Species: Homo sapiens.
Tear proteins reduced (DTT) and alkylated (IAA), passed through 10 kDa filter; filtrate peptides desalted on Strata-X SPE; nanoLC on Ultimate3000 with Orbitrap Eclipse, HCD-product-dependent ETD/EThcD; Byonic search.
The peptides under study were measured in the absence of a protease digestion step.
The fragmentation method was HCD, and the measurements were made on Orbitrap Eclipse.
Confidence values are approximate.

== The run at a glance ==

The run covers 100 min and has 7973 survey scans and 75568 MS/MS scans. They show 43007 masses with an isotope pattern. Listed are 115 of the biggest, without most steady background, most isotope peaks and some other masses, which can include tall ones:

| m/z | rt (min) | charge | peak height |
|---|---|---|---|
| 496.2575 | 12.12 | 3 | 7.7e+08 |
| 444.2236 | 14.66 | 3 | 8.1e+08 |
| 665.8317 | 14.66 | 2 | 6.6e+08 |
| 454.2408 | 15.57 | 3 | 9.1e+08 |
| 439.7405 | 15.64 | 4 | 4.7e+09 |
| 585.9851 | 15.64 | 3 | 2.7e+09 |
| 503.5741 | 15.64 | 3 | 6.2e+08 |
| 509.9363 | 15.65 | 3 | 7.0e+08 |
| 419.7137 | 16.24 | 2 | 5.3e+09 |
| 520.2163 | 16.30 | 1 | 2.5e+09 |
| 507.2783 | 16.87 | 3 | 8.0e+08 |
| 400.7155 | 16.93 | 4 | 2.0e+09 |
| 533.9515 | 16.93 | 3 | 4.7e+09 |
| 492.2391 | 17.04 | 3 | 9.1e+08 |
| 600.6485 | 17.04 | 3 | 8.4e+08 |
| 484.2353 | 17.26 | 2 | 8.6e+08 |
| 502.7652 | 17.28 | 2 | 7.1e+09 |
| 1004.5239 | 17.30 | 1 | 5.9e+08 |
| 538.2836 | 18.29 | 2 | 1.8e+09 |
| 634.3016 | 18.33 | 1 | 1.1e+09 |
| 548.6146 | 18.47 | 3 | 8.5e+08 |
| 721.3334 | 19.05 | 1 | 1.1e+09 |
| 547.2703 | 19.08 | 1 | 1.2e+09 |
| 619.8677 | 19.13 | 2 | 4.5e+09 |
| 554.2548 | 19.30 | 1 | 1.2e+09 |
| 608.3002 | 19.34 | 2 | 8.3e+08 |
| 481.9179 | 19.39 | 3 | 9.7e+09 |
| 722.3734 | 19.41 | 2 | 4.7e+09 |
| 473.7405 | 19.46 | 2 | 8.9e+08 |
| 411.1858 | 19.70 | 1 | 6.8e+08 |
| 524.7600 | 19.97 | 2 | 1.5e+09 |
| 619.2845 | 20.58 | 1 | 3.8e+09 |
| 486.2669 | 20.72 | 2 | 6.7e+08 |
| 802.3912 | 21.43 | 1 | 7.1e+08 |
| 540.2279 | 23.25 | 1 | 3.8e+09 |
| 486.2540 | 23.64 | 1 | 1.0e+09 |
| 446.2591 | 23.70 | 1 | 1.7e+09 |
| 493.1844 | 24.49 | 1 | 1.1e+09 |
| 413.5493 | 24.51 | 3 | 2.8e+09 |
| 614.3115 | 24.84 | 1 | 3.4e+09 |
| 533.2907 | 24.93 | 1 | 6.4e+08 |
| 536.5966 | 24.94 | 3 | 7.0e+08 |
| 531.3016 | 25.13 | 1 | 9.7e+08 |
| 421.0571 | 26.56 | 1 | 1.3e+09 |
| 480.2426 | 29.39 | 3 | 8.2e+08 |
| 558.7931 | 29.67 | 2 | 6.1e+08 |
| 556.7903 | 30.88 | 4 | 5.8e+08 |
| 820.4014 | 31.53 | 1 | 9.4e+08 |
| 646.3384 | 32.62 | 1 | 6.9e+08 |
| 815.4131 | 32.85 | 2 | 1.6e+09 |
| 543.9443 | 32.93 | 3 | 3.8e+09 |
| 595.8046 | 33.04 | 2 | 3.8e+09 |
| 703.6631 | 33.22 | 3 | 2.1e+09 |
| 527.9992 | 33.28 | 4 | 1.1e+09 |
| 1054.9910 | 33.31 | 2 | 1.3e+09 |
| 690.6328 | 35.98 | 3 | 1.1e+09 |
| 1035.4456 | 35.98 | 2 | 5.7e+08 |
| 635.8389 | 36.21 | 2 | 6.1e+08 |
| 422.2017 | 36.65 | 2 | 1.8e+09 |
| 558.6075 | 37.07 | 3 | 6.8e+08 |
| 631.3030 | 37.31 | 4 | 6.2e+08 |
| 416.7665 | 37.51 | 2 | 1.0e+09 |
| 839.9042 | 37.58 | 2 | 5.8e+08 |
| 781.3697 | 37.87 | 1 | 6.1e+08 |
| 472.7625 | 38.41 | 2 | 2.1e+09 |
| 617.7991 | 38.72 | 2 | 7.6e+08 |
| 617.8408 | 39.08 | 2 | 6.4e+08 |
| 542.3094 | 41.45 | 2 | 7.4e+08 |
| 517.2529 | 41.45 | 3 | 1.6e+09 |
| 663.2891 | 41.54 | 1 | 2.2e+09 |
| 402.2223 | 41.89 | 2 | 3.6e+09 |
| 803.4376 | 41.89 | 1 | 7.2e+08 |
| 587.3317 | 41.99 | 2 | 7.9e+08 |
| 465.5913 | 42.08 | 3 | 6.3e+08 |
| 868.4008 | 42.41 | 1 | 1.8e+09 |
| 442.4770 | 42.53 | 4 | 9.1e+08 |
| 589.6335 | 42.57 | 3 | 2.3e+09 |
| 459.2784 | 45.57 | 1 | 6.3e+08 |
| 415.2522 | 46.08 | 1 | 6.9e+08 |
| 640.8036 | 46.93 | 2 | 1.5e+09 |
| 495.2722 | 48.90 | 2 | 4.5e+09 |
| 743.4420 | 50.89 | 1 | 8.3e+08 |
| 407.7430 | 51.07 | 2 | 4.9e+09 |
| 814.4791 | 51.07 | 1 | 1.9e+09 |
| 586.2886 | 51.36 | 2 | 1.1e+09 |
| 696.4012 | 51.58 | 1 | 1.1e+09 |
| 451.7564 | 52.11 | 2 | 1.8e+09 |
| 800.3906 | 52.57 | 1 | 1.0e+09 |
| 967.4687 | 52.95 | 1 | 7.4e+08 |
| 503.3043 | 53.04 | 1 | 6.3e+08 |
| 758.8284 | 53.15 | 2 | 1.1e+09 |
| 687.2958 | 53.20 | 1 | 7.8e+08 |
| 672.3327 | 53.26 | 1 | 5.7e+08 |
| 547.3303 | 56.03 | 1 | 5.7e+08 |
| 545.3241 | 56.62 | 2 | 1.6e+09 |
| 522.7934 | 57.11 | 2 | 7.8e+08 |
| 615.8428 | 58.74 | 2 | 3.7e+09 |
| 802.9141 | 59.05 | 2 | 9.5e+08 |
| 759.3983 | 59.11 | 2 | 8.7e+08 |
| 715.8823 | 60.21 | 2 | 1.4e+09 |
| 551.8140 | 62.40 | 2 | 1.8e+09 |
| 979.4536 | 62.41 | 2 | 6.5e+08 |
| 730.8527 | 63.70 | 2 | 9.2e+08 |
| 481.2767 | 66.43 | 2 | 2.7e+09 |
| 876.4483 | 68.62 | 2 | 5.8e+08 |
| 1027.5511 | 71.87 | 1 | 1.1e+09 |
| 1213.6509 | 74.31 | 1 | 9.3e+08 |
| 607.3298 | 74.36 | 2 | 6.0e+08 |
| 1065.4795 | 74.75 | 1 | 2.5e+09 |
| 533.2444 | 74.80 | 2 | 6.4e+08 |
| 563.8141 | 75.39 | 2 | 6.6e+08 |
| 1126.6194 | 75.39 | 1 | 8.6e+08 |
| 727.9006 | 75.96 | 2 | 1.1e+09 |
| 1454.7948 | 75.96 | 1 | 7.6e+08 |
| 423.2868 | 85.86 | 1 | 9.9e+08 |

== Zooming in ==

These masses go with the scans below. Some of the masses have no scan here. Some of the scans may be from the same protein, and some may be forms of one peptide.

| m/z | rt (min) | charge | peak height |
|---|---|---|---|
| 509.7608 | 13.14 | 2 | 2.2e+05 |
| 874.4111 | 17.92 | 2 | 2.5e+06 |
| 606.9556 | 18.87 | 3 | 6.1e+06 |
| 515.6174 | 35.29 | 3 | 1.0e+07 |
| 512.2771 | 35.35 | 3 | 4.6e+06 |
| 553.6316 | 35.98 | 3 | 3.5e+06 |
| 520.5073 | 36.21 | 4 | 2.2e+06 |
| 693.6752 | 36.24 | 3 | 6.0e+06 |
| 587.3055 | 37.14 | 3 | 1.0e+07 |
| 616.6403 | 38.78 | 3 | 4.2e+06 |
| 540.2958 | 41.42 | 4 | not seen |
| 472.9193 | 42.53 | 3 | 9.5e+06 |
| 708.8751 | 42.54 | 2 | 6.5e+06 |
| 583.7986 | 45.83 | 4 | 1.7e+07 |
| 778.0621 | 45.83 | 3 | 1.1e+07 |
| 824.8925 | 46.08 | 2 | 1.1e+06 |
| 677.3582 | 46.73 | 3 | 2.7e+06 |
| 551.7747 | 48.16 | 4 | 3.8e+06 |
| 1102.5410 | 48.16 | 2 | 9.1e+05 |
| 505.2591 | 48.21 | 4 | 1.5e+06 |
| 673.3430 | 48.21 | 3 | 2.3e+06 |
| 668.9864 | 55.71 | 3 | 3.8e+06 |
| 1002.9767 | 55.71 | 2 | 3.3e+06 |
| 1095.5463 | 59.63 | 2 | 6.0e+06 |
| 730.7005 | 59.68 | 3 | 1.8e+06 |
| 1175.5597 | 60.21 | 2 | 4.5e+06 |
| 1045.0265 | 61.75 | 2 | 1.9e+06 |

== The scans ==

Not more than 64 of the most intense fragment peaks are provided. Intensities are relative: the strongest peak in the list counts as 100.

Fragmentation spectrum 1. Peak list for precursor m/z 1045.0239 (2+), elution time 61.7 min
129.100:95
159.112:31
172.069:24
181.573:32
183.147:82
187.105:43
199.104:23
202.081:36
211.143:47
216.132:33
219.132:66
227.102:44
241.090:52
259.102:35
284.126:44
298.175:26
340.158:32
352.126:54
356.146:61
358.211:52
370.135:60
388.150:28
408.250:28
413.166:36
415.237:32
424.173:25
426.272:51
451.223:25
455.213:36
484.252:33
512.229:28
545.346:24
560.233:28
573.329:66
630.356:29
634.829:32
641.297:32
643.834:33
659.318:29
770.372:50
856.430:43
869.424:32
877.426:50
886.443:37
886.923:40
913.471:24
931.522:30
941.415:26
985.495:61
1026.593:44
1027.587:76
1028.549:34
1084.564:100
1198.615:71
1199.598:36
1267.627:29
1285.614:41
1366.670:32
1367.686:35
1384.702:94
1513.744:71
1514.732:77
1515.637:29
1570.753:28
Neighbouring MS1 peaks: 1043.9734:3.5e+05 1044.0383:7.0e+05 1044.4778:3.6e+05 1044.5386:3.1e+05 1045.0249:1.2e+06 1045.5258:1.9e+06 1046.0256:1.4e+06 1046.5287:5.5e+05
Sequences that fit: {"KSPIFGPEEVNSVEGNSVSI": 0.99}
Protein: Polymeric immunoglobulin receptor (PIGR, P01833)
Peak labels: 219.132 is y2; 216.132 is b2; 426.272 is b4; 573.329 is b5; 630.356 is b6; 985.495 is b9; 1084.564 is b10; 1198.615 is b11; 1285.614 is b12; 1384.702 is b13; 1513.744 is b14; 1570.753 is b15; 886.443 is b17++; 199.104 is b2-NH3; 1267.627 is b12-H2O; 1366.670 is b13-H2O; 1367.686 is b13-NH3; 877.426 is b17-H2O++; 241.090 is internal-GNS-H2O; 259.102 is internal-GNS; 298.175 is internal-SPI; 356.146 is internal-PEE; 358.211 is internal-PIF; 413.166 is internal-GPEE; 455.213 is internal-PEEV

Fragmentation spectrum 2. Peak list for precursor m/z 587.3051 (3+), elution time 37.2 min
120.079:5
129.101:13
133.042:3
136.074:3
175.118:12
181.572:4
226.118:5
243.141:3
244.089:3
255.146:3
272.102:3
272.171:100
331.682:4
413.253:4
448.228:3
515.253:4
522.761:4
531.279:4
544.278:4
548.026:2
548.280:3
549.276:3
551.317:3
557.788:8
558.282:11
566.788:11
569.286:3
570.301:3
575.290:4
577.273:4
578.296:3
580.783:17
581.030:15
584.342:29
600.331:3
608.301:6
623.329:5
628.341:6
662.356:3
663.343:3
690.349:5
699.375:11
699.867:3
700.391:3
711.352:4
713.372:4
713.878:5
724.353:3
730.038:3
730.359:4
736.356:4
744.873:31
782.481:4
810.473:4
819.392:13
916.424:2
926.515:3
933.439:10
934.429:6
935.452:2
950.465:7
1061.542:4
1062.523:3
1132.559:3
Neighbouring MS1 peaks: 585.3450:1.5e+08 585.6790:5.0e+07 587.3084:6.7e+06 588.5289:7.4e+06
Sequences that fit: {"SGFREIENKAIQDPR": 0.99}
Protein: Polymeric immunoglobulin receptor (PIGR, P01833)
Peak labels: 175.118 is y1; 272.171 is y2; 515.253 is y4; 628.341 is y5; 699.375 is y6; 448.228 is b4; 577.273 is b5; 690.349 is b6; 819.392 is b7; 933.439 is b8; 1061.542 is b9; 531.279 is b9++; 1132.559 is b10; 566.788 is b10++; 623.329 is b11++; 744.873 is b13++; 255.146 is y2-NH3; 916.424 is b8-NH3; 522.761 is b9-NH3++; 557.788 is b10-H2O++; 558.282 is b10-NH3++; 736.356 is b13-NH3++; 549.276 is a5; 662.356 is a6; 120.079 is Imm-F

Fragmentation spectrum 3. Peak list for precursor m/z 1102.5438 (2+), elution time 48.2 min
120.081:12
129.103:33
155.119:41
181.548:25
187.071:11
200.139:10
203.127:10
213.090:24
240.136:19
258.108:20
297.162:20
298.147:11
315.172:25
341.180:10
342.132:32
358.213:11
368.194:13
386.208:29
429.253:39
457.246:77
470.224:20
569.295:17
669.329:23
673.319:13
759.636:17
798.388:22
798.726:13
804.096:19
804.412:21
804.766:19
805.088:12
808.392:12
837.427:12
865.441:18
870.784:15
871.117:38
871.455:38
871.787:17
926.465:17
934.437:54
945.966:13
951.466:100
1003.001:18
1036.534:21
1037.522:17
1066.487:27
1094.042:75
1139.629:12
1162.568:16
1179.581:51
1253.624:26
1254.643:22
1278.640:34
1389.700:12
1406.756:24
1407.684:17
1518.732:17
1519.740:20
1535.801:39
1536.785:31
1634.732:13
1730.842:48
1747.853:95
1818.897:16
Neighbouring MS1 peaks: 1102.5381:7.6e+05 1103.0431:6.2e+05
Sequences that fit: {"KADAAPDEKVLDSGFREIEN": 0.99}
Protein: Polymeric immunoglobulin receptor (PIGR, P01833)
Peak labels: 951.466 is y8; 1066.487 is y9; 1179.581 is y10; 1278.640 is y11; 1406.756 is y12; 1535.801 is y13; 1747.853 is y15; 1818.897 is y16; 1003.001 is y18++; 200.139 is b2; 315.172 is b3; 386.208 is b4; 457.246 is b5; 669.329 is b7; 926.465 is b9; 1253.624 is b12; 1036.534 is b19++; 934.437 is y8-NH3; 1162.568 is y10-NH3; 1389.700 is y12-NH3; 1518.732 is y13-NH3; 1730.842 is y15-NH3; 865.441 is y15-H2O++; 297.162 is b3-H2O; 298.147 is b3-NH3; 368.194 is b4-H2O; 358.213 is a4; 429.253 is a5; 1094.042 is prec-NH3++; 213.090 is internal-PD; 240.136 is internal-AAP; 342.132 is internal-PDE; 569.295 is internal-PDEKV; 120.081 is Imm-F; 1519.740 is y13-NH3 iso1

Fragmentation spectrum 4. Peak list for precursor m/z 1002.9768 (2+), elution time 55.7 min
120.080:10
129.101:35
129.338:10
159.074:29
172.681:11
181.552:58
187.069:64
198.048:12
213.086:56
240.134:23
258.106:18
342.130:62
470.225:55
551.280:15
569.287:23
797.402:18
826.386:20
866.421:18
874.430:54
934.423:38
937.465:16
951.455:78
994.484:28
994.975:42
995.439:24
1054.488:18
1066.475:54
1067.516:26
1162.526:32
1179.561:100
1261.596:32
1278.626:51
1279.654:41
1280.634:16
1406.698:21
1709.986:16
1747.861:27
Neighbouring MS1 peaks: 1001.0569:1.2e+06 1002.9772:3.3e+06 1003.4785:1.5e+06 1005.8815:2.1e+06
Relative to scan 3, this peptide measures about 199.13 Da lighter. Shared peaks include scan 3's y8, y9, y10, y11 and y15. Moved by the same mass: scan 3's b4 to 187.069 (b2 here), b5 to 258.106 (b3 here), b12 to 1054.488 (b10 here).
Sequences that fit: {"DAAPDEKVLDSGFREIEN": 0.90}
Protein: Polymeric immunoglobulin receptor (PIGR, P01833)
Peak labels: 951.455 is y8; 1066.475 is y9; 1179.561 is y10; 1278.626 is y11; 1747.861 is y15; 874.430 is y15++; 187.069 is b2; 258.106 is b3; 826.386 is b8; 1054.488 is b10; 934.423 is y8-NH3; 1162.526 is y10-NH3; 1261.596 is y11-NH3; 159.074 is a2; 994.484 is prec-NH3++; 213.086 is internal-PD; 240.134 is internal-AAP; 342.130 is internal-PDE; 470.225 is internal-PDEK; 569.287 is internal-PDEKV; 120.080 is Imm-F

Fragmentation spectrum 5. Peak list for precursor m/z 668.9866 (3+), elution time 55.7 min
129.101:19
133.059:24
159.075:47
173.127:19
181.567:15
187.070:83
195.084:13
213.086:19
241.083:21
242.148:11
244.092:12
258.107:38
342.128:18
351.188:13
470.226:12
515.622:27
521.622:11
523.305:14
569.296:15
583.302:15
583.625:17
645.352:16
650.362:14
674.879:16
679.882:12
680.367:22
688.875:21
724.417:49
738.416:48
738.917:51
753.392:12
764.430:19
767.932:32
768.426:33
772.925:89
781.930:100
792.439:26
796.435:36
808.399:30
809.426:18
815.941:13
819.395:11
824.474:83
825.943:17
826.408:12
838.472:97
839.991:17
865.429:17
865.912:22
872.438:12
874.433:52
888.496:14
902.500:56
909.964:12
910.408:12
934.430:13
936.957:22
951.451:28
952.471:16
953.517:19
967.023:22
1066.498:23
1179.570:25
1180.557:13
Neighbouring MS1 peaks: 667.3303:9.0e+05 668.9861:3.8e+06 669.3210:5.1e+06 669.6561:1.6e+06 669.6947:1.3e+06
The same neutral mass as scan 4, at another charge and at about the same time. Recurring here: that scan's b2, b3, y8, y9, y10 and y15++.
Sequences that fit: {"DAAPDEKVLDSGFREIEN": 0.90}
Protein: Polymeric immunoglobulin receptor (PIGR, P01833)
Peak labels: 133.059 is y1; 951.451 is y8; 1066.498 is y9; 1179.570 is y10; 874.433 is y15++; 909.964 is y16++; 187.070 is b2; 258.107 is b3; 826.408 is b8; 872.438 is b16++; 936.957 is b17++; 244.092 is y2-H2O; 934.430 is y8-NH3; 865.429 is y15-H2O++; 865.912 is y15-NH3++; 808.399 is b8-H2O; 1180.557 is b12-H2O; 159.075 is a2; 470.226 is internal-PDEK; 569.296 is internal-PDEKV

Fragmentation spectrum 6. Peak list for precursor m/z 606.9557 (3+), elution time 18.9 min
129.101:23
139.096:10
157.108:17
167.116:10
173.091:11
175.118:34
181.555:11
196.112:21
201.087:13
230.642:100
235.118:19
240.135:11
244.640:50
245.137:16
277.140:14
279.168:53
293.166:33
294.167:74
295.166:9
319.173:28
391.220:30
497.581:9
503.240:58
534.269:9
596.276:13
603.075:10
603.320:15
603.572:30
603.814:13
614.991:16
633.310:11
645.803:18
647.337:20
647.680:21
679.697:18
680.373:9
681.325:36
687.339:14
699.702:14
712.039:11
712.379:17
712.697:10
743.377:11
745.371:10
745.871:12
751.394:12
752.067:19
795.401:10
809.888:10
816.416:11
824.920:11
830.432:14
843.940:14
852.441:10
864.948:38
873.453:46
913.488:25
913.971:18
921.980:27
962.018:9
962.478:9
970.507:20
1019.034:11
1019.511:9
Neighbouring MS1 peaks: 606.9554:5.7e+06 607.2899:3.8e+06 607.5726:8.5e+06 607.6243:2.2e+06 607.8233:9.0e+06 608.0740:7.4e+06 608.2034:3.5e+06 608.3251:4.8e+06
Sequences that fit: {"AEEKAVADTRDQADGSR": 0.99}
Protein: Polymeric immunoglobulin receptor (PIGR, P01833)
Peak labels: 175.118 is y1; 319.173 is y3; 503.240 is y9++; 596.276 is y11++; 645.803 is y12++; 681.325 is y13++; 745.371 is y14++; 809.888 is y15++; 201.087 is b2; 157.108 is y1-H2O; 173.091 is a2; 745.871 is y14++ iso1

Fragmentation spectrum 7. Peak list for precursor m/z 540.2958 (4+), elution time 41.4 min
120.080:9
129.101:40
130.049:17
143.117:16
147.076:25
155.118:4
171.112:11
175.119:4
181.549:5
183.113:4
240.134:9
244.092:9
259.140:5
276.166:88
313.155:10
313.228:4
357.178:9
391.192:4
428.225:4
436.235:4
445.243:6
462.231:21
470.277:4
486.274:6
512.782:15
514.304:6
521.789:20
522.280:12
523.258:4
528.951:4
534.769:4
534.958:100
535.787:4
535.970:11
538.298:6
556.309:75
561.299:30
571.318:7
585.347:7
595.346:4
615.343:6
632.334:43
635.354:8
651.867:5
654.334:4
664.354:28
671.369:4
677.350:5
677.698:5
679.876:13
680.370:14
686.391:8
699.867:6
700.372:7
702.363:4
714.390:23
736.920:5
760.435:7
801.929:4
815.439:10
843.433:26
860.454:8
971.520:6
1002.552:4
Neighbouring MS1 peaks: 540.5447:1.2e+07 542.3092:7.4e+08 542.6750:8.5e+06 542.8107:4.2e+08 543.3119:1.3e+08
Sequences that fit: {"KAIQDPRLFAEEKAVADTR": 0.99}
Protein: Polymeric immunoglobulin receptor (PIGR, P01833)
Peak labels: 175.119 is y1; 276.166 is y2; 391.192 is y3; 462.231 is y4; 561.299 is y5; 632.334 is y6; 760.435 is y7; 445.243 is y8++; 801.929 is y14++; 534.958 is y14+++; 677.350 is y18+++; 313.228 is b3; 556.309 is b5; 635.354 is b11++; 699.867 is b12++; 259.140 is y2-NH3; 436.235 is y8-H2O++; 971.520 is y17-NH3++; 183.113 is b2-NH3; 538.298 is b5-H2O; 535.787 is prec-H2O++++; 143.117 is internal-AV-CO; 171.112 is internal-AV; 244.092 is internal-QD; 357.178 is internal-IQD; 585.347 is internal-PRLFA; 714.390 is internal-PRLFAE; 120.080 is Imm-F; 700.372 is b12++ iso1

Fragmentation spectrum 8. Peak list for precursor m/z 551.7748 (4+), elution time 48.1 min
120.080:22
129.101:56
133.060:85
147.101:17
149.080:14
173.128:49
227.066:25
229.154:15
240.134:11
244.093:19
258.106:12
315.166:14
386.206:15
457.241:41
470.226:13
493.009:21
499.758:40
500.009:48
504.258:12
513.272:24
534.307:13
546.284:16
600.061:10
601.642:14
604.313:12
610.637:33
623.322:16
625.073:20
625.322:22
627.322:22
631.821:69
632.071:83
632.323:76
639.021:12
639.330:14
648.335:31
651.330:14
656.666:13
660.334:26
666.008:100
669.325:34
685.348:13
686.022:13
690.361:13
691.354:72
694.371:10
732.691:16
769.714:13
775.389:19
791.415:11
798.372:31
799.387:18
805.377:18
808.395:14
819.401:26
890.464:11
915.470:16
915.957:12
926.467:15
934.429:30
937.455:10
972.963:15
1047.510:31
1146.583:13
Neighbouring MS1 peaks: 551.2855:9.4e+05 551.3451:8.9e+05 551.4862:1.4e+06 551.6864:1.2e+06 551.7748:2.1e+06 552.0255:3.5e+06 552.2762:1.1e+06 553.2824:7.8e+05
The same neutral mass as scan 3, at another charge and at about the same time. Shared peaks include scan 3's b3, b4, b5, b7 and b9.
Sequences that fit: {"KADAAPDEKVLDSGFREIEN": 0.99}
Protein: Polymeric immunoglobulin receptor (PIGR, P01833)
Peak labels: 133.060 is y1; 660.334 is y5; 315.166 is b3; 386.206 is b4; 457.241 is b5; 669.325 is b7; 798.372 is b8; 926.467 is b9; 513.272 is b10++; 627.322 is b12++; 915.470 is b17++; 610.637 is b17+++; 648.335 is b18+++; 691.354 is b19+++; 244.093 is y2-H2O; 934.429 is y8-NH3; 149.080 is b3-H2O++; 504.258 is b10-H2O++; 690.361 is b14-H2O++; 240.134 is internal-AAP; 470.226 is internal-PDEK; 120.080 is Imm-F

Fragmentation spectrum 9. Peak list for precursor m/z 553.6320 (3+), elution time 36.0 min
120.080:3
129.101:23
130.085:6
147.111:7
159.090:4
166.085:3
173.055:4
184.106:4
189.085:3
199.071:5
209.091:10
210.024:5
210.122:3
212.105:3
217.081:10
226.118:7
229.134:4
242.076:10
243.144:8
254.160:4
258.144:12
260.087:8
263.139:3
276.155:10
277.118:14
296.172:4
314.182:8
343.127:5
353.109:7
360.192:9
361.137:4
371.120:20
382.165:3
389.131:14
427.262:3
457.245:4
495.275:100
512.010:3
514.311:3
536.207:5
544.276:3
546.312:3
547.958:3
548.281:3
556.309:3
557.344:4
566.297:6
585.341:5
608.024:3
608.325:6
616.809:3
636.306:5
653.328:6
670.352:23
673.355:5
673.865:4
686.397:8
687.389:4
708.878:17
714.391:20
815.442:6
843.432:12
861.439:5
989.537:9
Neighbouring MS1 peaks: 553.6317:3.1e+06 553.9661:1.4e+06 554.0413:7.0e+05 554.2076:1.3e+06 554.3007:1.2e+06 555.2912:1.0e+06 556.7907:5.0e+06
Sequences that fit: {"NKAIQDPRLFAEEK": 0.90}
Protein: Polymeric immunoglobulin receptor (PIGR, P01833)
Peak labels: 147.111 is y1; 276.155 is y2; 989.537 is y8; 495.275 is y8++; 616.809 is y10++; 673.355 is y11++; 708.878 is y12++; 243.144 is b2; 314.182 is b3; 427.262 is b4; 670.352 is b6; 129.101 is y1-H2O; 130.085 is y1-NH3; 258.144 is y2-H2O; 544.276 is y9-NH3++; 226.118 is b2-NH3; 296.172 is b3-H2O; 653.328 is b6-NH3; 547.958 is prec-NH3+++; 254.160 is internal-PR; 514.311 is internal-PRLF; 714.391 is internal-PRLFAE; 120.080 is Imm-F

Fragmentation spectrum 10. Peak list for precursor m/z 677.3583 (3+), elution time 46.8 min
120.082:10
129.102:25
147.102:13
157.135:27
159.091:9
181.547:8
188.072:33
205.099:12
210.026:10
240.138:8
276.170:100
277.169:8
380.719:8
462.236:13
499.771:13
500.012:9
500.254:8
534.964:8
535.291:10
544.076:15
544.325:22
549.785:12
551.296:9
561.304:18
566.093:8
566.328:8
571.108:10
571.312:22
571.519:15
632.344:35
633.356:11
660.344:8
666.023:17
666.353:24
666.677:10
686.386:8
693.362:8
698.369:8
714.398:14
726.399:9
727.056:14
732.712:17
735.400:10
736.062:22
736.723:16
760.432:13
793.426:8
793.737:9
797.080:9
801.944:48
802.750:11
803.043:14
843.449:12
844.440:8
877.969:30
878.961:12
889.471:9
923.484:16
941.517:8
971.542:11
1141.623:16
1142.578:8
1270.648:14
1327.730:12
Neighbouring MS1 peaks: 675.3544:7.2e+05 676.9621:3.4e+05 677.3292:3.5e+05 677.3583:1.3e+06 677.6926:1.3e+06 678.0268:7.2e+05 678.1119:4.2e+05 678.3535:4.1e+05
Compared with scan 7, the neutral mass is about 128.10 Da lighter. Shared peaks include scan 7's y2, y4, y5, y6, y7 and y14++. Shifted by that mass, divided by the ion's charge: that scan's b11++ to 571.312 (b10++ here).
Sequences that fit: {"AIQDPRLFAEEKAVADTR": 0.99}
Protein: Polymeric immunoglobulin receptor (PIGR, P01833)
Peak labels: 276.170 is y2; 462.236 is y4; 561.304 is y5; 632.344 is y6; 760.432 is y7; 380.719 is y7++; 889.471 is y8; 801.944 is y14++; 923.484 is y16++; 941.517 is b8; 1141.623 is b10; 571.312 is b10++; 1270.648 is b11; 735.400 is b13++; 877.969 is b16++; 666.353 is y12-H2O++; 793.426 is y14-NH3++; 726.399 is b13-H2O++; 157.135 is a2; 714.398 is internal-PRLFAE; 120.082 is Imm-F

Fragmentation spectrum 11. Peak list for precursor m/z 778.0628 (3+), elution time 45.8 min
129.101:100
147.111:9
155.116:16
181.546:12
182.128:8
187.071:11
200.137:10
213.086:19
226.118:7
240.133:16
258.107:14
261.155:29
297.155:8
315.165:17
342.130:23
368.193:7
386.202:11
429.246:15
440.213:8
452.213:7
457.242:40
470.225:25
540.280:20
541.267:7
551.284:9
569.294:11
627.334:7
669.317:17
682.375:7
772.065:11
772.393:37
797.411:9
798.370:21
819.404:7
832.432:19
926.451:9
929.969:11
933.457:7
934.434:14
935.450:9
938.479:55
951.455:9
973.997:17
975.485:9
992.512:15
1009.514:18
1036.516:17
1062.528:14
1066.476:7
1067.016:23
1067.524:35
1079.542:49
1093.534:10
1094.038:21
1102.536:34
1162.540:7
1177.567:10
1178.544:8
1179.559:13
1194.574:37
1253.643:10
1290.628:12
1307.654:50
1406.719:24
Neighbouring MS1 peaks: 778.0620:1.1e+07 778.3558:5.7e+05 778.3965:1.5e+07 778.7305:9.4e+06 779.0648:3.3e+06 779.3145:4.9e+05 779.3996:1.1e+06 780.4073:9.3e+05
Compared with scan 3, this peptide measures about 128.09 Da heavier. Shared peaks include that scan's b2, b3, b4, b5, b7, b9, b12 and b19++. Shifted by that mass: that scan's y8 to 1079.542 (y9 here), y9 to 1194.574 (y10 here), y10 to 1307.654 (y11 here), y11 to 1406.719 (y12 here).
Sequences that fit: {"KADAAPDEKVLDSGFREIENK": 0.99}
Protein: Polymeric immunoglobulin receptor (PIGR, P01833)
Peak labels: 147.111 is y1; 261.155 is y2; 992.512 is y8; 1079.542 is y9; 540.280 is y9++; 1194.574 is y10; 1307.654 is y11; 1406.719 is y12; 832.432 is y14++; 938.479 is y16++; 973.997 is y17++; 1009.514 is y18++; 1067.016 is y19++; 1102.536 is y20++; 200.137 is b2; 315.165 is b3; 386.202 is b4; 457.242 is b5; 669.317 is b7; 798.370 is b8; 926.451 is b9; 1253.643 is b12; 627.334 is b12++; 1036.516 is b19++; 1093.534 is b20++; 129.101 is y1-H2O; 975.485 is y8-NH3; 1062.528 is y9-NH3; 1177.567 is y10-NH3; 1290.628 is y11-NH3; 929.969 is y16-NH3++; 1094.038 is y20-NH3++; 182.128 is b2-H2O; 297.155 is b3-H2O; 368.193 is b4-H2O; 440.213 is b5-NH3; 429.246 is a5; 772.065 is prec-H2O+++; 772.393 is prec-NH3+++; 187.071 is internal-AD; 213.086 is internal-PD; 240.133 is internal-AAP; 258.107 is internal-ADA; 342.130 is internal-PDE; 470.225 is internal-PDEK; 569.294 is internal-PDEKV; 682.375 is internal-PDEKVL; 1067.524 is y19++ iso1

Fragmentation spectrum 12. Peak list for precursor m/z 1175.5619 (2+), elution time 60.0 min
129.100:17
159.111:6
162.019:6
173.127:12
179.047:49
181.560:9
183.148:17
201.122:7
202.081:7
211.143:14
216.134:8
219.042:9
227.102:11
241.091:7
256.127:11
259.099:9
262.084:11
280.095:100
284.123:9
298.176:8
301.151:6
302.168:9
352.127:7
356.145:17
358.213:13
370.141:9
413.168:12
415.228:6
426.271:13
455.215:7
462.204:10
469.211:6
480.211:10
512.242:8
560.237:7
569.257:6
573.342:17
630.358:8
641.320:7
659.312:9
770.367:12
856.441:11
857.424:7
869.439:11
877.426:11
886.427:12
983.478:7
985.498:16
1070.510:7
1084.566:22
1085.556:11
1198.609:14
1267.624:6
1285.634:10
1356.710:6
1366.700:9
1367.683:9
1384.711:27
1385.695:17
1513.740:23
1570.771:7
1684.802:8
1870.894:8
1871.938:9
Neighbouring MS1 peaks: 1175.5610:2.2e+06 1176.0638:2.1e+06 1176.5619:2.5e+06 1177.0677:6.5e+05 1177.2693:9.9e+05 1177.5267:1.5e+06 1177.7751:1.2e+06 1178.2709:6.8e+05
Relative to scan 1, this peptide measures about 261.08 Da heavier. Recurring here: that scan's b9, b10, b11, b12, b13, b14, b15 and b17++. Shifted by that mass: that scan's y2 to 480.211 (y4 here).
Sequences that fit: {"KSPIFGPEEVNSVEGNSVSITC[Carbamidomethyl]": 0.99}
Protein: Polymeric immunoglobulin receptor (PIGR, P01833)
Peak labels: 179.047 is y1; 280.095 is y2; 480.211 is y4; 216.134 is b2; 426.271 is b4; 573.342 is b5; 630.358 is b6; 856.441 is b8; 985.498 is b9; 1084.566 is b10; 1198.609 is b11; 1285.634 is b12; 1384.711 is b13; 1513.740 is b14; 1570.771 is b15; 1684.802 is b16; 886.427 is b17++; 1870.894 is b18; 262.084 is y2-H2O; 462.204 is y4-H2O; 1267.624 is b12-H2O; 1366.700 is b13-H2O; 1367.683 is b13-NH3; 877.426 is b17-H2O++; 1356.710 is a13; 173.127 is internal-SI-CO; 183.148 is internal-PI-CO; 201.122 is internal-SI; 202.081 is internal-NS; 211.143 is internal-PI; 227.102 is internal-PE; 284.123 is internal-GPE; 298.176 is internal-SPI; 301.151 is internal-VNS; 302.168 is internal-SIT; 356.145 is internal-PEE; 358.213 is internal-PIF; 413.168 is internal-GPEE; 455.215 is internal-PEEV; 569.257 is internal-PEEVN

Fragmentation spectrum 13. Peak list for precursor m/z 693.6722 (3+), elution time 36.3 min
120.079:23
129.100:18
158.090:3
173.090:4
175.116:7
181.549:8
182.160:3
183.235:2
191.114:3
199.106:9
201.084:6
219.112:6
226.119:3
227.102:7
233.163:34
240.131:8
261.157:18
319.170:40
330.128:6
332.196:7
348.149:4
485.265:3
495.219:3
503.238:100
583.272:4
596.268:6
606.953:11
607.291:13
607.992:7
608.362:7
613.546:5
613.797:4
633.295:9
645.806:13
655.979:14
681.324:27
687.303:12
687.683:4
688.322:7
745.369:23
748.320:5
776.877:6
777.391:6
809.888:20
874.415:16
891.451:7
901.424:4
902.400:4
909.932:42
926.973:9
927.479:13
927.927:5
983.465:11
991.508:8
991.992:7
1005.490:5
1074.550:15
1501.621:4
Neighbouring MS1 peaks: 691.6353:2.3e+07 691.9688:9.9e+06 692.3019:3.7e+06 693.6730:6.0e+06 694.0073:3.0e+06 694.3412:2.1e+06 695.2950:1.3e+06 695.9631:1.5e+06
Compared with scan 6, this peptide measures about 260.15 Da heavier. The peaks in common include scan 6's y1, y3, y9++, y11++, y12++, y13++, y14++ and y15++.
Sequences that fit: {"LFAEEKAVADTRDQADGSR": 0.99}
Protein: Polymeric immunoglobulin receptor (PIGR, P01833)
Peak labels: 175.116 is y1; 319.170 is y3; 633.295 is y6; 748.320 is y7; 503.238 is y9++; 596.268 is y11++; 645.806 is y12++; 681.324 is y13++; 745.369 is y14++; 809.888 is y15++; 874.415 is y16++; 909.932 is y17++; 606.953 is y17+++; 983.465 is y18++; 655.979 is y18+++; 261.157 is b2; 332.196 is b3; 1074.550 is b10; 158.090 is y1-NH3; 901.424 is y17-NH3++; 233.163 is a2; 687.683 is prec-H2O+++; 173.090 is internal-AE-CO; 201.084 is internal-AE; 219.112 is internal-FA; 330.128 is internal-AEE; 120.079 is Imm-F; 607.291 is y17+++ iso1

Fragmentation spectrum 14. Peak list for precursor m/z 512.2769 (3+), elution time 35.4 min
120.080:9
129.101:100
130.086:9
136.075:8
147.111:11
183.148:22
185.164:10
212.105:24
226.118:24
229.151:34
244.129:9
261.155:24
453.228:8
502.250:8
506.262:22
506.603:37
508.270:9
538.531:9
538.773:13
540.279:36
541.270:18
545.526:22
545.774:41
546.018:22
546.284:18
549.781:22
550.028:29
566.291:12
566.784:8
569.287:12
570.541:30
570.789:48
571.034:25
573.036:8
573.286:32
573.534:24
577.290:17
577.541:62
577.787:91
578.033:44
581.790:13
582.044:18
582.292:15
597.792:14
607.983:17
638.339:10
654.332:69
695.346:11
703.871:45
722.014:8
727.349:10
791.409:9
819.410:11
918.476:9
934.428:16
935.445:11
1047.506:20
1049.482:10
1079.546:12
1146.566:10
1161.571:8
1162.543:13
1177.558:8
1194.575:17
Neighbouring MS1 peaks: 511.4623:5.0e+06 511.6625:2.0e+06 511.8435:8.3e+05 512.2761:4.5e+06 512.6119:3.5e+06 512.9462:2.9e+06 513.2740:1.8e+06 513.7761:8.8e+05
Against scan 11, the neutral mass is about 797.36 Da lighter. Shared peaks include that scan's y1, y2, y9, y9++ and y10. Moved by the same mass, divided by the ion's charge: that scan's y20++ to 703.871 (y12++ here).
Sequences that fit: {"KVLDSGFREIENK": 0.99}
Protein: Polymeric immunoglobulin receptor (PIGR, P01833)
Peak labels: 147.111 is y1; 261.155 is y2; 1079.546 is y9; 540.279 is y9++; 1194.575 is y10; 597.792 is y10++; 654.332 is y11++; 703.871 is y12++; 129.101 is y1-H2O; 130.086 is y1-NH3; 244.129 is y2-NH3; 918.476 is y7-NH3; 1177.558 is y10-NH3; 695.346 is y12-NH3++; 508.270 is b9-NH3++; 506.603 is prec-NH3+++; 120.080 is Imm-F

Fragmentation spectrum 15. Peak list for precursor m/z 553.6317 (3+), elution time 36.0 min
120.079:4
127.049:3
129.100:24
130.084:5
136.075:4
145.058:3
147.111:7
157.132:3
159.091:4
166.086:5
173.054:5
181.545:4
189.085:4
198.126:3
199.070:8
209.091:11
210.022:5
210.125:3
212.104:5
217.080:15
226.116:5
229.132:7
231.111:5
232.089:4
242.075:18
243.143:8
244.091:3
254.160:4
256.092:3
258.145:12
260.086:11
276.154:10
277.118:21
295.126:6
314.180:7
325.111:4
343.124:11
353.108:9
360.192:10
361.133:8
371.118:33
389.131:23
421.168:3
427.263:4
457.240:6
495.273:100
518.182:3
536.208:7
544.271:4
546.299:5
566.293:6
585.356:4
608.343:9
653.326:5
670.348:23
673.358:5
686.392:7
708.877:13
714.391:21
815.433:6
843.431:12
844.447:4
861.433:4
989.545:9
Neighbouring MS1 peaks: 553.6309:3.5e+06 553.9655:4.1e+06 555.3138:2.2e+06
The same precursor as scan 9 and at about the same time. Shared peaks include scan 9's b4, b6, y1, y2, y8, y8++, y11++ and y12++.
Sequences that fit: {"NKAIQDPRLFAEEK": 0.90}
Protein: Polymeric immunoglobulin receptor (PIGR, P01833)
Peak labels: 147.111 is y1; 276.154 is y2; 989.545 is y8; 495.273 is y8++; 673.358 is y11++; 708.877 is y12++; 243.143 is b2; 314.180 is b3; 427.263 is b4; 670.348 is b6; 129.100 is y1-H2O; 130.084 is y1-NH3; 258.145 is y2-H2O; 544.271 is y9-NH3++; 226.116 is b2-NH3; 653.326 is b6-NH3; 714.391 is internal-PRLFAE; 120.079 is Imm-F

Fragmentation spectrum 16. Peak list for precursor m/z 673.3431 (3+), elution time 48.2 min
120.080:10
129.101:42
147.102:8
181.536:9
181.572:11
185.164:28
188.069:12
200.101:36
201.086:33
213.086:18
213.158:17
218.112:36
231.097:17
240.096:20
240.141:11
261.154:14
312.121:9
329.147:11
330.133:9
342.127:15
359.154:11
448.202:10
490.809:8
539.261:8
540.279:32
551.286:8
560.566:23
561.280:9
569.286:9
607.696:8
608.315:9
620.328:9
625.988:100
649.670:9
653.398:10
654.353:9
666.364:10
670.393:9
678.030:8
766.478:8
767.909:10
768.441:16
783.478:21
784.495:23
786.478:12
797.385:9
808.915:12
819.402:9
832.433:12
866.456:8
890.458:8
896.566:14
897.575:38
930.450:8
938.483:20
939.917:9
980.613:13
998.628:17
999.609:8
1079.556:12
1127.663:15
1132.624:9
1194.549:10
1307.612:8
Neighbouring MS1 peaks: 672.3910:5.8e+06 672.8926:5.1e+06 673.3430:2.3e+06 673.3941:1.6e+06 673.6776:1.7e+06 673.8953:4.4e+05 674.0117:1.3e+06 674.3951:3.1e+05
Relative to scan 11, the neutral mass is about 314.16 Da lighter. Recurring here: that scan's y2, y9, y9++, y14++ and y16++.
Sequences that fit: {"AAPDEKVLDSGFREIENK": 0.90}
Protein: Polymeric immunoglobulin receptor (PIGR, P01833)
Peak labels: 261.154 is y2; 1079.556 is y9; 540.279 is y9++; 767.909 is y13++; 832.433 is y14++; 938.483 is y16++; 625.988 is y16+++; 129.101 is y1-H2O; 120.080 is Imm-F

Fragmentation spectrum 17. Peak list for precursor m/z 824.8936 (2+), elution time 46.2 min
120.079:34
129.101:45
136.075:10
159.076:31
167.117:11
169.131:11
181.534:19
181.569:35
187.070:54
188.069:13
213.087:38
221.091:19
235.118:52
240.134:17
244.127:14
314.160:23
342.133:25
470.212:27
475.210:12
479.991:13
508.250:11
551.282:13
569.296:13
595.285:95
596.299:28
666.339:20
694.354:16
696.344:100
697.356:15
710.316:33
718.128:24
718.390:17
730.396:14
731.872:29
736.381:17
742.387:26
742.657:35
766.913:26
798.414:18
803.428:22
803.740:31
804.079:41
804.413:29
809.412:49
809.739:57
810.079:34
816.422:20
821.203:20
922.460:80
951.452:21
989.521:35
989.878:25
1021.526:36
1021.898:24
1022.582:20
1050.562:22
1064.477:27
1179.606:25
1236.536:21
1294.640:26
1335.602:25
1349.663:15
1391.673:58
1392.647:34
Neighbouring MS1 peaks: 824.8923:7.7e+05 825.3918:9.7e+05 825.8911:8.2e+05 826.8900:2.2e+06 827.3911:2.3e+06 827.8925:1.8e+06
Relative to scan 5, this peptide measures about 356.17 Da lighter. Shared peaks include scan 5's b2. Shifted by that mass, divided by the ion's charge: scan 5's y8 to 595.285 (y5 here), y9 to 710.316 (y6 here), y15++ to 696.344 (y12++ here), y16++ to 731.872 (y13++ here).
Sequences that fit: {"DAAPDEKVLDSGFRE": 0.99}
Protein: Polymeric immunoglobulin receptor (PIGR, P01833)
Peak labels: 508.250 is y4; 595.285 is y5; 710.316 is y6; 922.460 is y8; 1050.562 is y9; 1179.606 is y10; 1294.640 is y11; 1391.673 is y12; 696.344 is y12++; 731.872 is y13++; 187.070 is b2; 159.076 is a2; 240.134 is internal-AAP; 342.133 is internal-PDE; 569.296 is internal-PDEKV; 120.079 is Imm-F

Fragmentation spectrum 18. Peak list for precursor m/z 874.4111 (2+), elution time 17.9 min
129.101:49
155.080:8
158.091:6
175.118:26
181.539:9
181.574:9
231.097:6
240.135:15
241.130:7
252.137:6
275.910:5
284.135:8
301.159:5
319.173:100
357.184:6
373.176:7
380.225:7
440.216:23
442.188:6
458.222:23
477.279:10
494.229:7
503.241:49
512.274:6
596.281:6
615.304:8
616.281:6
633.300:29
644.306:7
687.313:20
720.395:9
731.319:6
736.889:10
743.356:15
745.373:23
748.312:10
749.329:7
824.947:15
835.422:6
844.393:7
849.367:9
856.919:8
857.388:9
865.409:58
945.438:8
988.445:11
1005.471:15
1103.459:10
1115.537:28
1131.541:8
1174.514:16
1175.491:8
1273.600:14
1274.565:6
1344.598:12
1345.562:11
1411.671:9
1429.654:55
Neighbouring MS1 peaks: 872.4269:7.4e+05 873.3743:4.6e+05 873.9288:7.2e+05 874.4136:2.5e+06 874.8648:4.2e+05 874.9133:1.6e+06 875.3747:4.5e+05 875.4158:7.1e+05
Compared with scan 6, this peptide measures about 71.04 Da lighter. Shared peaks include scan 6's y1, y3, y9++, y11++ and y14++.
Sequences that fit: {"EEKAVADTRDQADGSR": 0.99}
Protein: Polymeric immunoglobulin receptor (PIGR, P01833)
Peak labels: 175.118 is y1; 319.173 is y3; 633.300 is y6; 748.312 is y7; 1005.471 is y9; 503.241 is y9++; 596.281 is y11++; 745.373 is y14++; 458.222 is b4; 743.356 is b7; 844.393 is b8; 1115.537 is b10; 1429.654 is b13; 158.091 is y1-NH3; 301.159 is y3-H2O; 988.445 is y9-NH3; 494.229 is y9-H2O++; 1103.459 is y10-NH3; 1174.514 is y11-NH3; 1273.600 is y12-NH3; 1344.598 is y13-NH3; 440.216 is b4-H2O; 1411.671 is b13-H2O; 231.097 is a2; 865.409 is prec-H2O++

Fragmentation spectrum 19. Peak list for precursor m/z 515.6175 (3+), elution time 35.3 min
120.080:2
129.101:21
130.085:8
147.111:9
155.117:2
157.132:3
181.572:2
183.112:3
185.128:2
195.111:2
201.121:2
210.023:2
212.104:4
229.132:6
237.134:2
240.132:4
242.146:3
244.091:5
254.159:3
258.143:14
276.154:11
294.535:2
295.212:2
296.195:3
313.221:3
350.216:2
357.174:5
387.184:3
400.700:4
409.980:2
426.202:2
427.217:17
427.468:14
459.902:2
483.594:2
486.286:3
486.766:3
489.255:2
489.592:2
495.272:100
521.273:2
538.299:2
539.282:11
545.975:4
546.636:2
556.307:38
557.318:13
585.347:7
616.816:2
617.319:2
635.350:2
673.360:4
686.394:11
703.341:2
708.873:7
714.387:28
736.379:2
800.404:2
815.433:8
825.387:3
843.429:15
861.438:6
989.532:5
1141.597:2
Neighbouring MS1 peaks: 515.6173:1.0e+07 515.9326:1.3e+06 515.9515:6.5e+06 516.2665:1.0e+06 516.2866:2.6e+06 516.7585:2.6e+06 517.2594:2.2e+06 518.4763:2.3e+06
Relative to scan 15, this peptide measures about 114.04 Da lighter. The peaks in common include scan 15's y1, y2, y8, y8++, y11++ and y12++. Shifted by that mass: that scan's b4 to 313.221 (b3 here), b6 to 556.307 (b5 here).
Sequences that fit: {"KAIQDPRLFAEEK": 0.99}
Protein: Polymeric immunoglobulin receptor (PIGR, P01833)
Peak labels: 147.111 is y1; 276.154 is y2; 736.379 is y6; 989.532 is y8; 495.272 is y8++; 616.816 is y10++; 673.360 is y11++; 708.873 is y12++; 313.221 is b3; 556.307 is b5; 635.350 is b11++; 129.101 is y1-H2O; 130.085 is y1-NH3; 258.143 is y2-H2O; 387.184 is y3-H2O; 486.766 is y8-NH3++; 183.112 is b2-NH3; 295.212 is b3-H2O; 296.195 is b3-NH3; 538.299 is b5-H2O; 539.282 is b5-NH3; 157.132 is internal-AI-CO; 185.128 is internal-AI; 242.146 is internal-IQ; 244.091 is internal-QD; 254.159 is internal-PR; 357.174 is internal-IQD; 585.347 is internal-PRLFA; 714.387 is internal-PRLFAE; 120.080 is Imm-F; 617.319 is y10++ iso1

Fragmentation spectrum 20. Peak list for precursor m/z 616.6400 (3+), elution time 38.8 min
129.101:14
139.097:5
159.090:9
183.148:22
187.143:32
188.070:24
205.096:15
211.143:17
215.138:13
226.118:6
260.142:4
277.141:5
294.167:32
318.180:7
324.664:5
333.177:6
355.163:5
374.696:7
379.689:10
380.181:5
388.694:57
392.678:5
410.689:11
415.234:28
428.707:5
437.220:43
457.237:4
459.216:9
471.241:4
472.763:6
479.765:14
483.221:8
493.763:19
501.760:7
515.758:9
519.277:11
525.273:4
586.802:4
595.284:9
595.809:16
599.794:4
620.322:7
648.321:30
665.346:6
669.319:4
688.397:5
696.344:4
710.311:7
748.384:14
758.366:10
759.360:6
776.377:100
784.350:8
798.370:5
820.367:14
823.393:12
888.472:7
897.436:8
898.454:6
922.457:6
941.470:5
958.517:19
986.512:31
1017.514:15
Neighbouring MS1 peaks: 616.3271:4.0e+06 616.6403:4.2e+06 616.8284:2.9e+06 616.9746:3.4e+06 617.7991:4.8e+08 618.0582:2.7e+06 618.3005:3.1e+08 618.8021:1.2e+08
Compared with scan 17, this peptide measures about 199.13 Da heavier. The peaks in common include that scan's y5, y6, y8 and y12++.
Sequences that fit: {"KADAAPDEKVLDSGFRE": 0.90}
Protein: Polymeric immunoglobulin receptor (PIGR, P01833)
Peak labels: 226.118 is y3++; 595.284 is y5; 710.311 is y6; 823.393 is y7; 922.457 is y8; 696.344 is y12++; 457.237 is b5; 669.319 is b7; 798.370 is b8

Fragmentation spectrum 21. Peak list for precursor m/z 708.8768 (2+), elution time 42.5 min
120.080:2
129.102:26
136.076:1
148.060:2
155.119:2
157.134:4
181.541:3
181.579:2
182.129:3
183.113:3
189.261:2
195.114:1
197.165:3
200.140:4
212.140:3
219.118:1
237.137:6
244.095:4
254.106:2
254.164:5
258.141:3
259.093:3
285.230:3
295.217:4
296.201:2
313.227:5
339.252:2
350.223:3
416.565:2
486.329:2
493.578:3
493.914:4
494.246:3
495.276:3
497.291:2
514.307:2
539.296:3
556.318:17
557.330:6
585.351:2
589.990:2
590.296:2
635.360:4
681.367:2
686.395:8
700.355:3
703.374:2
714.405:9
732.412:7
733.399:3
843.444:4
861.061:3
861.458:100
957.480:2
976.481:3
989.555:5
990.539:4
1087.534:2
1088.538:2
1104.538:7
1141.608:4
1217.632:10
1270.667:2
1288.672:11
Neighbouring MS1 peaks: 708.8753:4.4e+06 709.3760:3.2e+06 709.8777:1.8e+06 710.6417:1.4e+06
Compared with scan 19, this peptide measures about 128.09 Da lighter. The peaks in common include scan 19's b3, b5 and b11++. Shifted by that mass: scan 19's y2 to 148.060 (y1 here), y8 to 861.458 (y7 here).
Sequences that fit: {"KAIQDPRLFAEE": 0.98}
Protein: Polymeric immunoglobulin receptor (PIGR, P01833)
Peak labels: 148.060 is y1; 861.458 is y7; 976.481 is y8; 1104.538 is y9; 1217.632 is y10; 1288.672 is y11; 200.140 is b2; 313.227 is b3; 556.318 is b5; 635.360 is b11++; 259.093 is y2-H2O; 590.296 is y5-H2O; 843.444 is y7-H2O; 1087.534 is y9-NH3; 1270.667 is y11-H2O; 182.129 is b2-H2O; 183.113 is b2-NH3; 295.217 is b3-H2O; 296.201 is b3-NH3; 539.296 is b5-NH3; 285.230 is a3; 219.118 is internal-FA; 244.095 is internal-QD; 254.164 is internal-PR; 714.405 is internal-PRLFAE; 120.080 is Imm-F; 1088.538 is y9-NH3 iso1

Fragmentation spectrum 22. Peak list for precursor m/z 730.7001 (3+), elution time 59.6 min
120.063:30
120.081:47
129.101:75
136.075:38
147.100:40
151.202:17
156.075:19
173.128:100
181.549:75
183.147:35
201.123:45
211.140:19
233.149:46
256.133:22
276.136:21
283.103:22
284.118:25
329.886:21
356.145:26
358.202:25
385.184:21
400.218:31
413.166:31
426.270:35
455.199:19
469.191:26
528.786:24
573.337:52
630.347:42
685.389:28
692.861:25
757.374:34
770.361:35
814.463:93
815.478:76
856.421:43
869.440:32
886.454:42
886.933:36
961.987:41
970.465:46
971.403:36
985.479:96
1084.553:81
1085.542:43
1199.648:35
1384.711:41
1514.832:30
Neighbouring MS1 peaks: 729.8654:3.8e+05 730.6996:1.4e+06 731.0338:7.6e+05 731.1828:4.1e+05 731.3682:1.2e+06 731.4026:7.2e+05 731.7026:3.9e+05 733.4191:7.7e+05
Compared with scan 1, the neutral mass is about 101.05 Da heavier. Shared peaks include that scan's b4, b5, b9, b10 and b13.
Sequences that fit: {"KSPIFGPEEVNSVEGNSVSIT": 0.90}
Protein: Polymeric immunoglobulin receptor (PIGR, P01833)
Peak labels: 120.063 is y1; 233.149 is y2; 426.270 is b4; 573.337 is b5; 985.479 is b9; 1084.553 is b10; 1384.711 is b13; 692.861 is b13++; 757.374 is b14++; 970.465 is b19-H2O++; 356.145 is internal-PEE; 400.218 is internal-VNSV; 413.166 is internal-GPEE; 120.081 is Imm-F

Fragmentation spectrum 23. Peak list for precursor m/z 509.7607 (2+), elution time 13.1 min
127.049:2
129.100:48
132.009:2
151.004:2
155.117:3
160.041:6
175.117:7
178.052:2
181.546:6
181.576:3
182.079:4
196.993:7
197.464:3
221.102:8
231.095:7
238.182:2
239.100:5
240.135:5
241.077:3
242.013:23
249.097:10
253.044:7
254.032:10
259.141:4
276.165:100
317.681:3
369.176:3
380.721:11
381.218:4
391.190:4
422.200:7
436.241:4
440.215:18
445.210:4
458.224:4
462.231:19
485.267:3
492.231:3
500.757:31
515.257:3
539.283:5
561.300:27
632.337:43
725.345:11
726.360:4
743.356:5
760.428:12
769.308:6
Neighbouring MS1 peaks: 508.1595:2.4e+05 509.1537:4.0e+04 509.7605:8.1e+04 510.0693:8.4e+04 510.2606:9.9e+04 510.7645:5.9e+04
Relative to scan 18, the neutral mass is about 729.30 Da lighter. Shared peaks include scan 18's b4, b7 and y1. Shifted by that mass, divided by the ion's charge: that scan's y9 to 276.165 (y2 here), y14++ to 380.721 (y7++ here).
Sequences that fit: {"EEKAVADTR": 0.99}
Protein: Polymeric immunoglobulin receptor (PIGR, P01833)
Peak labels: 175.117 is y1; 276.165 is y2; 391.190 is y3; 462.231 is y4; 561.300 is y5; 632.337 is y6; 760.428 is y7; 380.721 is y7++; 458.224 is b4; 743.356 is b7; 259.141 is y2-NH3; 445.210 is y4-NH3; 436.241 is y8-H2O++; 241.077 is b2-H2O; 369.176 is b3-H2O; 440.215 is b4-H2O; 221.102 is b4-NH3++; 539.283 is b5-H2O; 725.345 is b7-H2O; 231.095 is a2; 500.757 is prec-H2O++

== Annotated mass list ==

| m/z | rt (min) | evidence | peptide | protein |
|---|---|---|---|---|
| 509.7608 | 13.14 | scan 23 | EEKAVADTR | PIGR |
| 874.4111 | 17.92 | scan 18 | EEKAVADTRDQADGSR | PIGR |
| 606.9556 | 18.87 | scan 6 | AEEKAVADTRDQADGSR | PIGR |
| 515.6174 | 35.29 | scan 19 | KAIQDPRLFAEEK | PIGR |
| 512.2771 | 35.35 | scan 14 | KVLDSGFREIENK | PIGR |
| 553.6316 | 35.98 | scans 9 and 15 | NKAIQDPRLFAEEK | PIGR |
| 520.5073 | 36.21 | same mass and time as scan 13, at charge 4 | LFAEEKAVADTRDQADGSR | PIGR |
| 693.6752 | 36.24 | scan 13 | LFAEEKAVADTRDQADGSR | PIGR |
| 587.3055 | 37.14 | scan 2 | SGFREIENKAIQDPR | PIGR |
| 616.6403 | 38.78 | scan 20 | KADAAPDEKVLDSGFRE | PIGR |
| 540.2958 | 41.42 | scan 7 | KAIQDPRLFAEEKAVADTR | PIGR |
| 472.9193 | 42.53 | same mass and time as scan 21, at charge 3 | KAIQDPRLFAEE | PIGR |
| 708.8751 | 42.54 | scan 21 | KAIQDPRLFAEE | PIGR |
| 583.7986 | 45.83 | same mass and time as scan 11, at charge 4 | KADAAPDEKVLDSGFREIENK | PIGR |
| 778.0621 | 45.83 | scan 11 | KADAAPDEKVLDSGFREIENK | PIGR |
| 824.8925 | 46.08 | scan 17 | DAAPDEKVLDSGFRE | PIGR |
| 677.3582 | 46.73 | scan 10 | AIQDPRLFAEEKAVADTR | PIGR |
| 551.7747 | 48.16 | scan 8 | KADAAPDEKVLDSGFREIEN | PIGR |
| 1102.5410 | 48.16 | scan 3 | KADAAPDEKVLDSGFREIEN | PIGR |
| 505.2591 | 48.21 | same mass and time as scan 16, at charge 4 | AAPDEKVLDSGFREIENK | PIGR |
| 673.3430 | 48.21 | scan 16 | AAPDEKVLDSGFREIENK | PIGR |
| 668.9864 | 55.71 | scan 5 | DAAPDEKVLDSGFREIEN | PIGR |
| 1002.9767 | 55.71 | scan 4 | DAAPDEKVLDSGFREIEN | PIGR |
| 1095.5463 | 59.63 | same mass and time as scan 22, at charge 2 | KSPIFGPEEVNSVEGNSVSIT | PIGR |
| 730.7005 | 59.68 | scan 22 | KSPIFGPEEVNSVEGNSVSIT | PIGR |
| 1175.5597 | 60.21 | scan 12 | KSPIFGPEEVNSVEGNSVSITC[Carbamidomethyl] | PIGR |
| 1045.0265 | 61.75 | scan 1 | KSPIFGPEEVNSVEGNSVSI | PIGR |

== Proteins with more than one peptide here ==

- Scans 1, 2, 3, 4, 5, 6, 7, 8, 9, 10, 11, 12, 13, 14, 15, 16, 17, 18, 19, 20, 21, 22 and 23: 20 peptides of Polymeric immunoglobulin receptor (PIGR, P01833). These scans cover residues 19-40 and 577-622 of its 764 residues.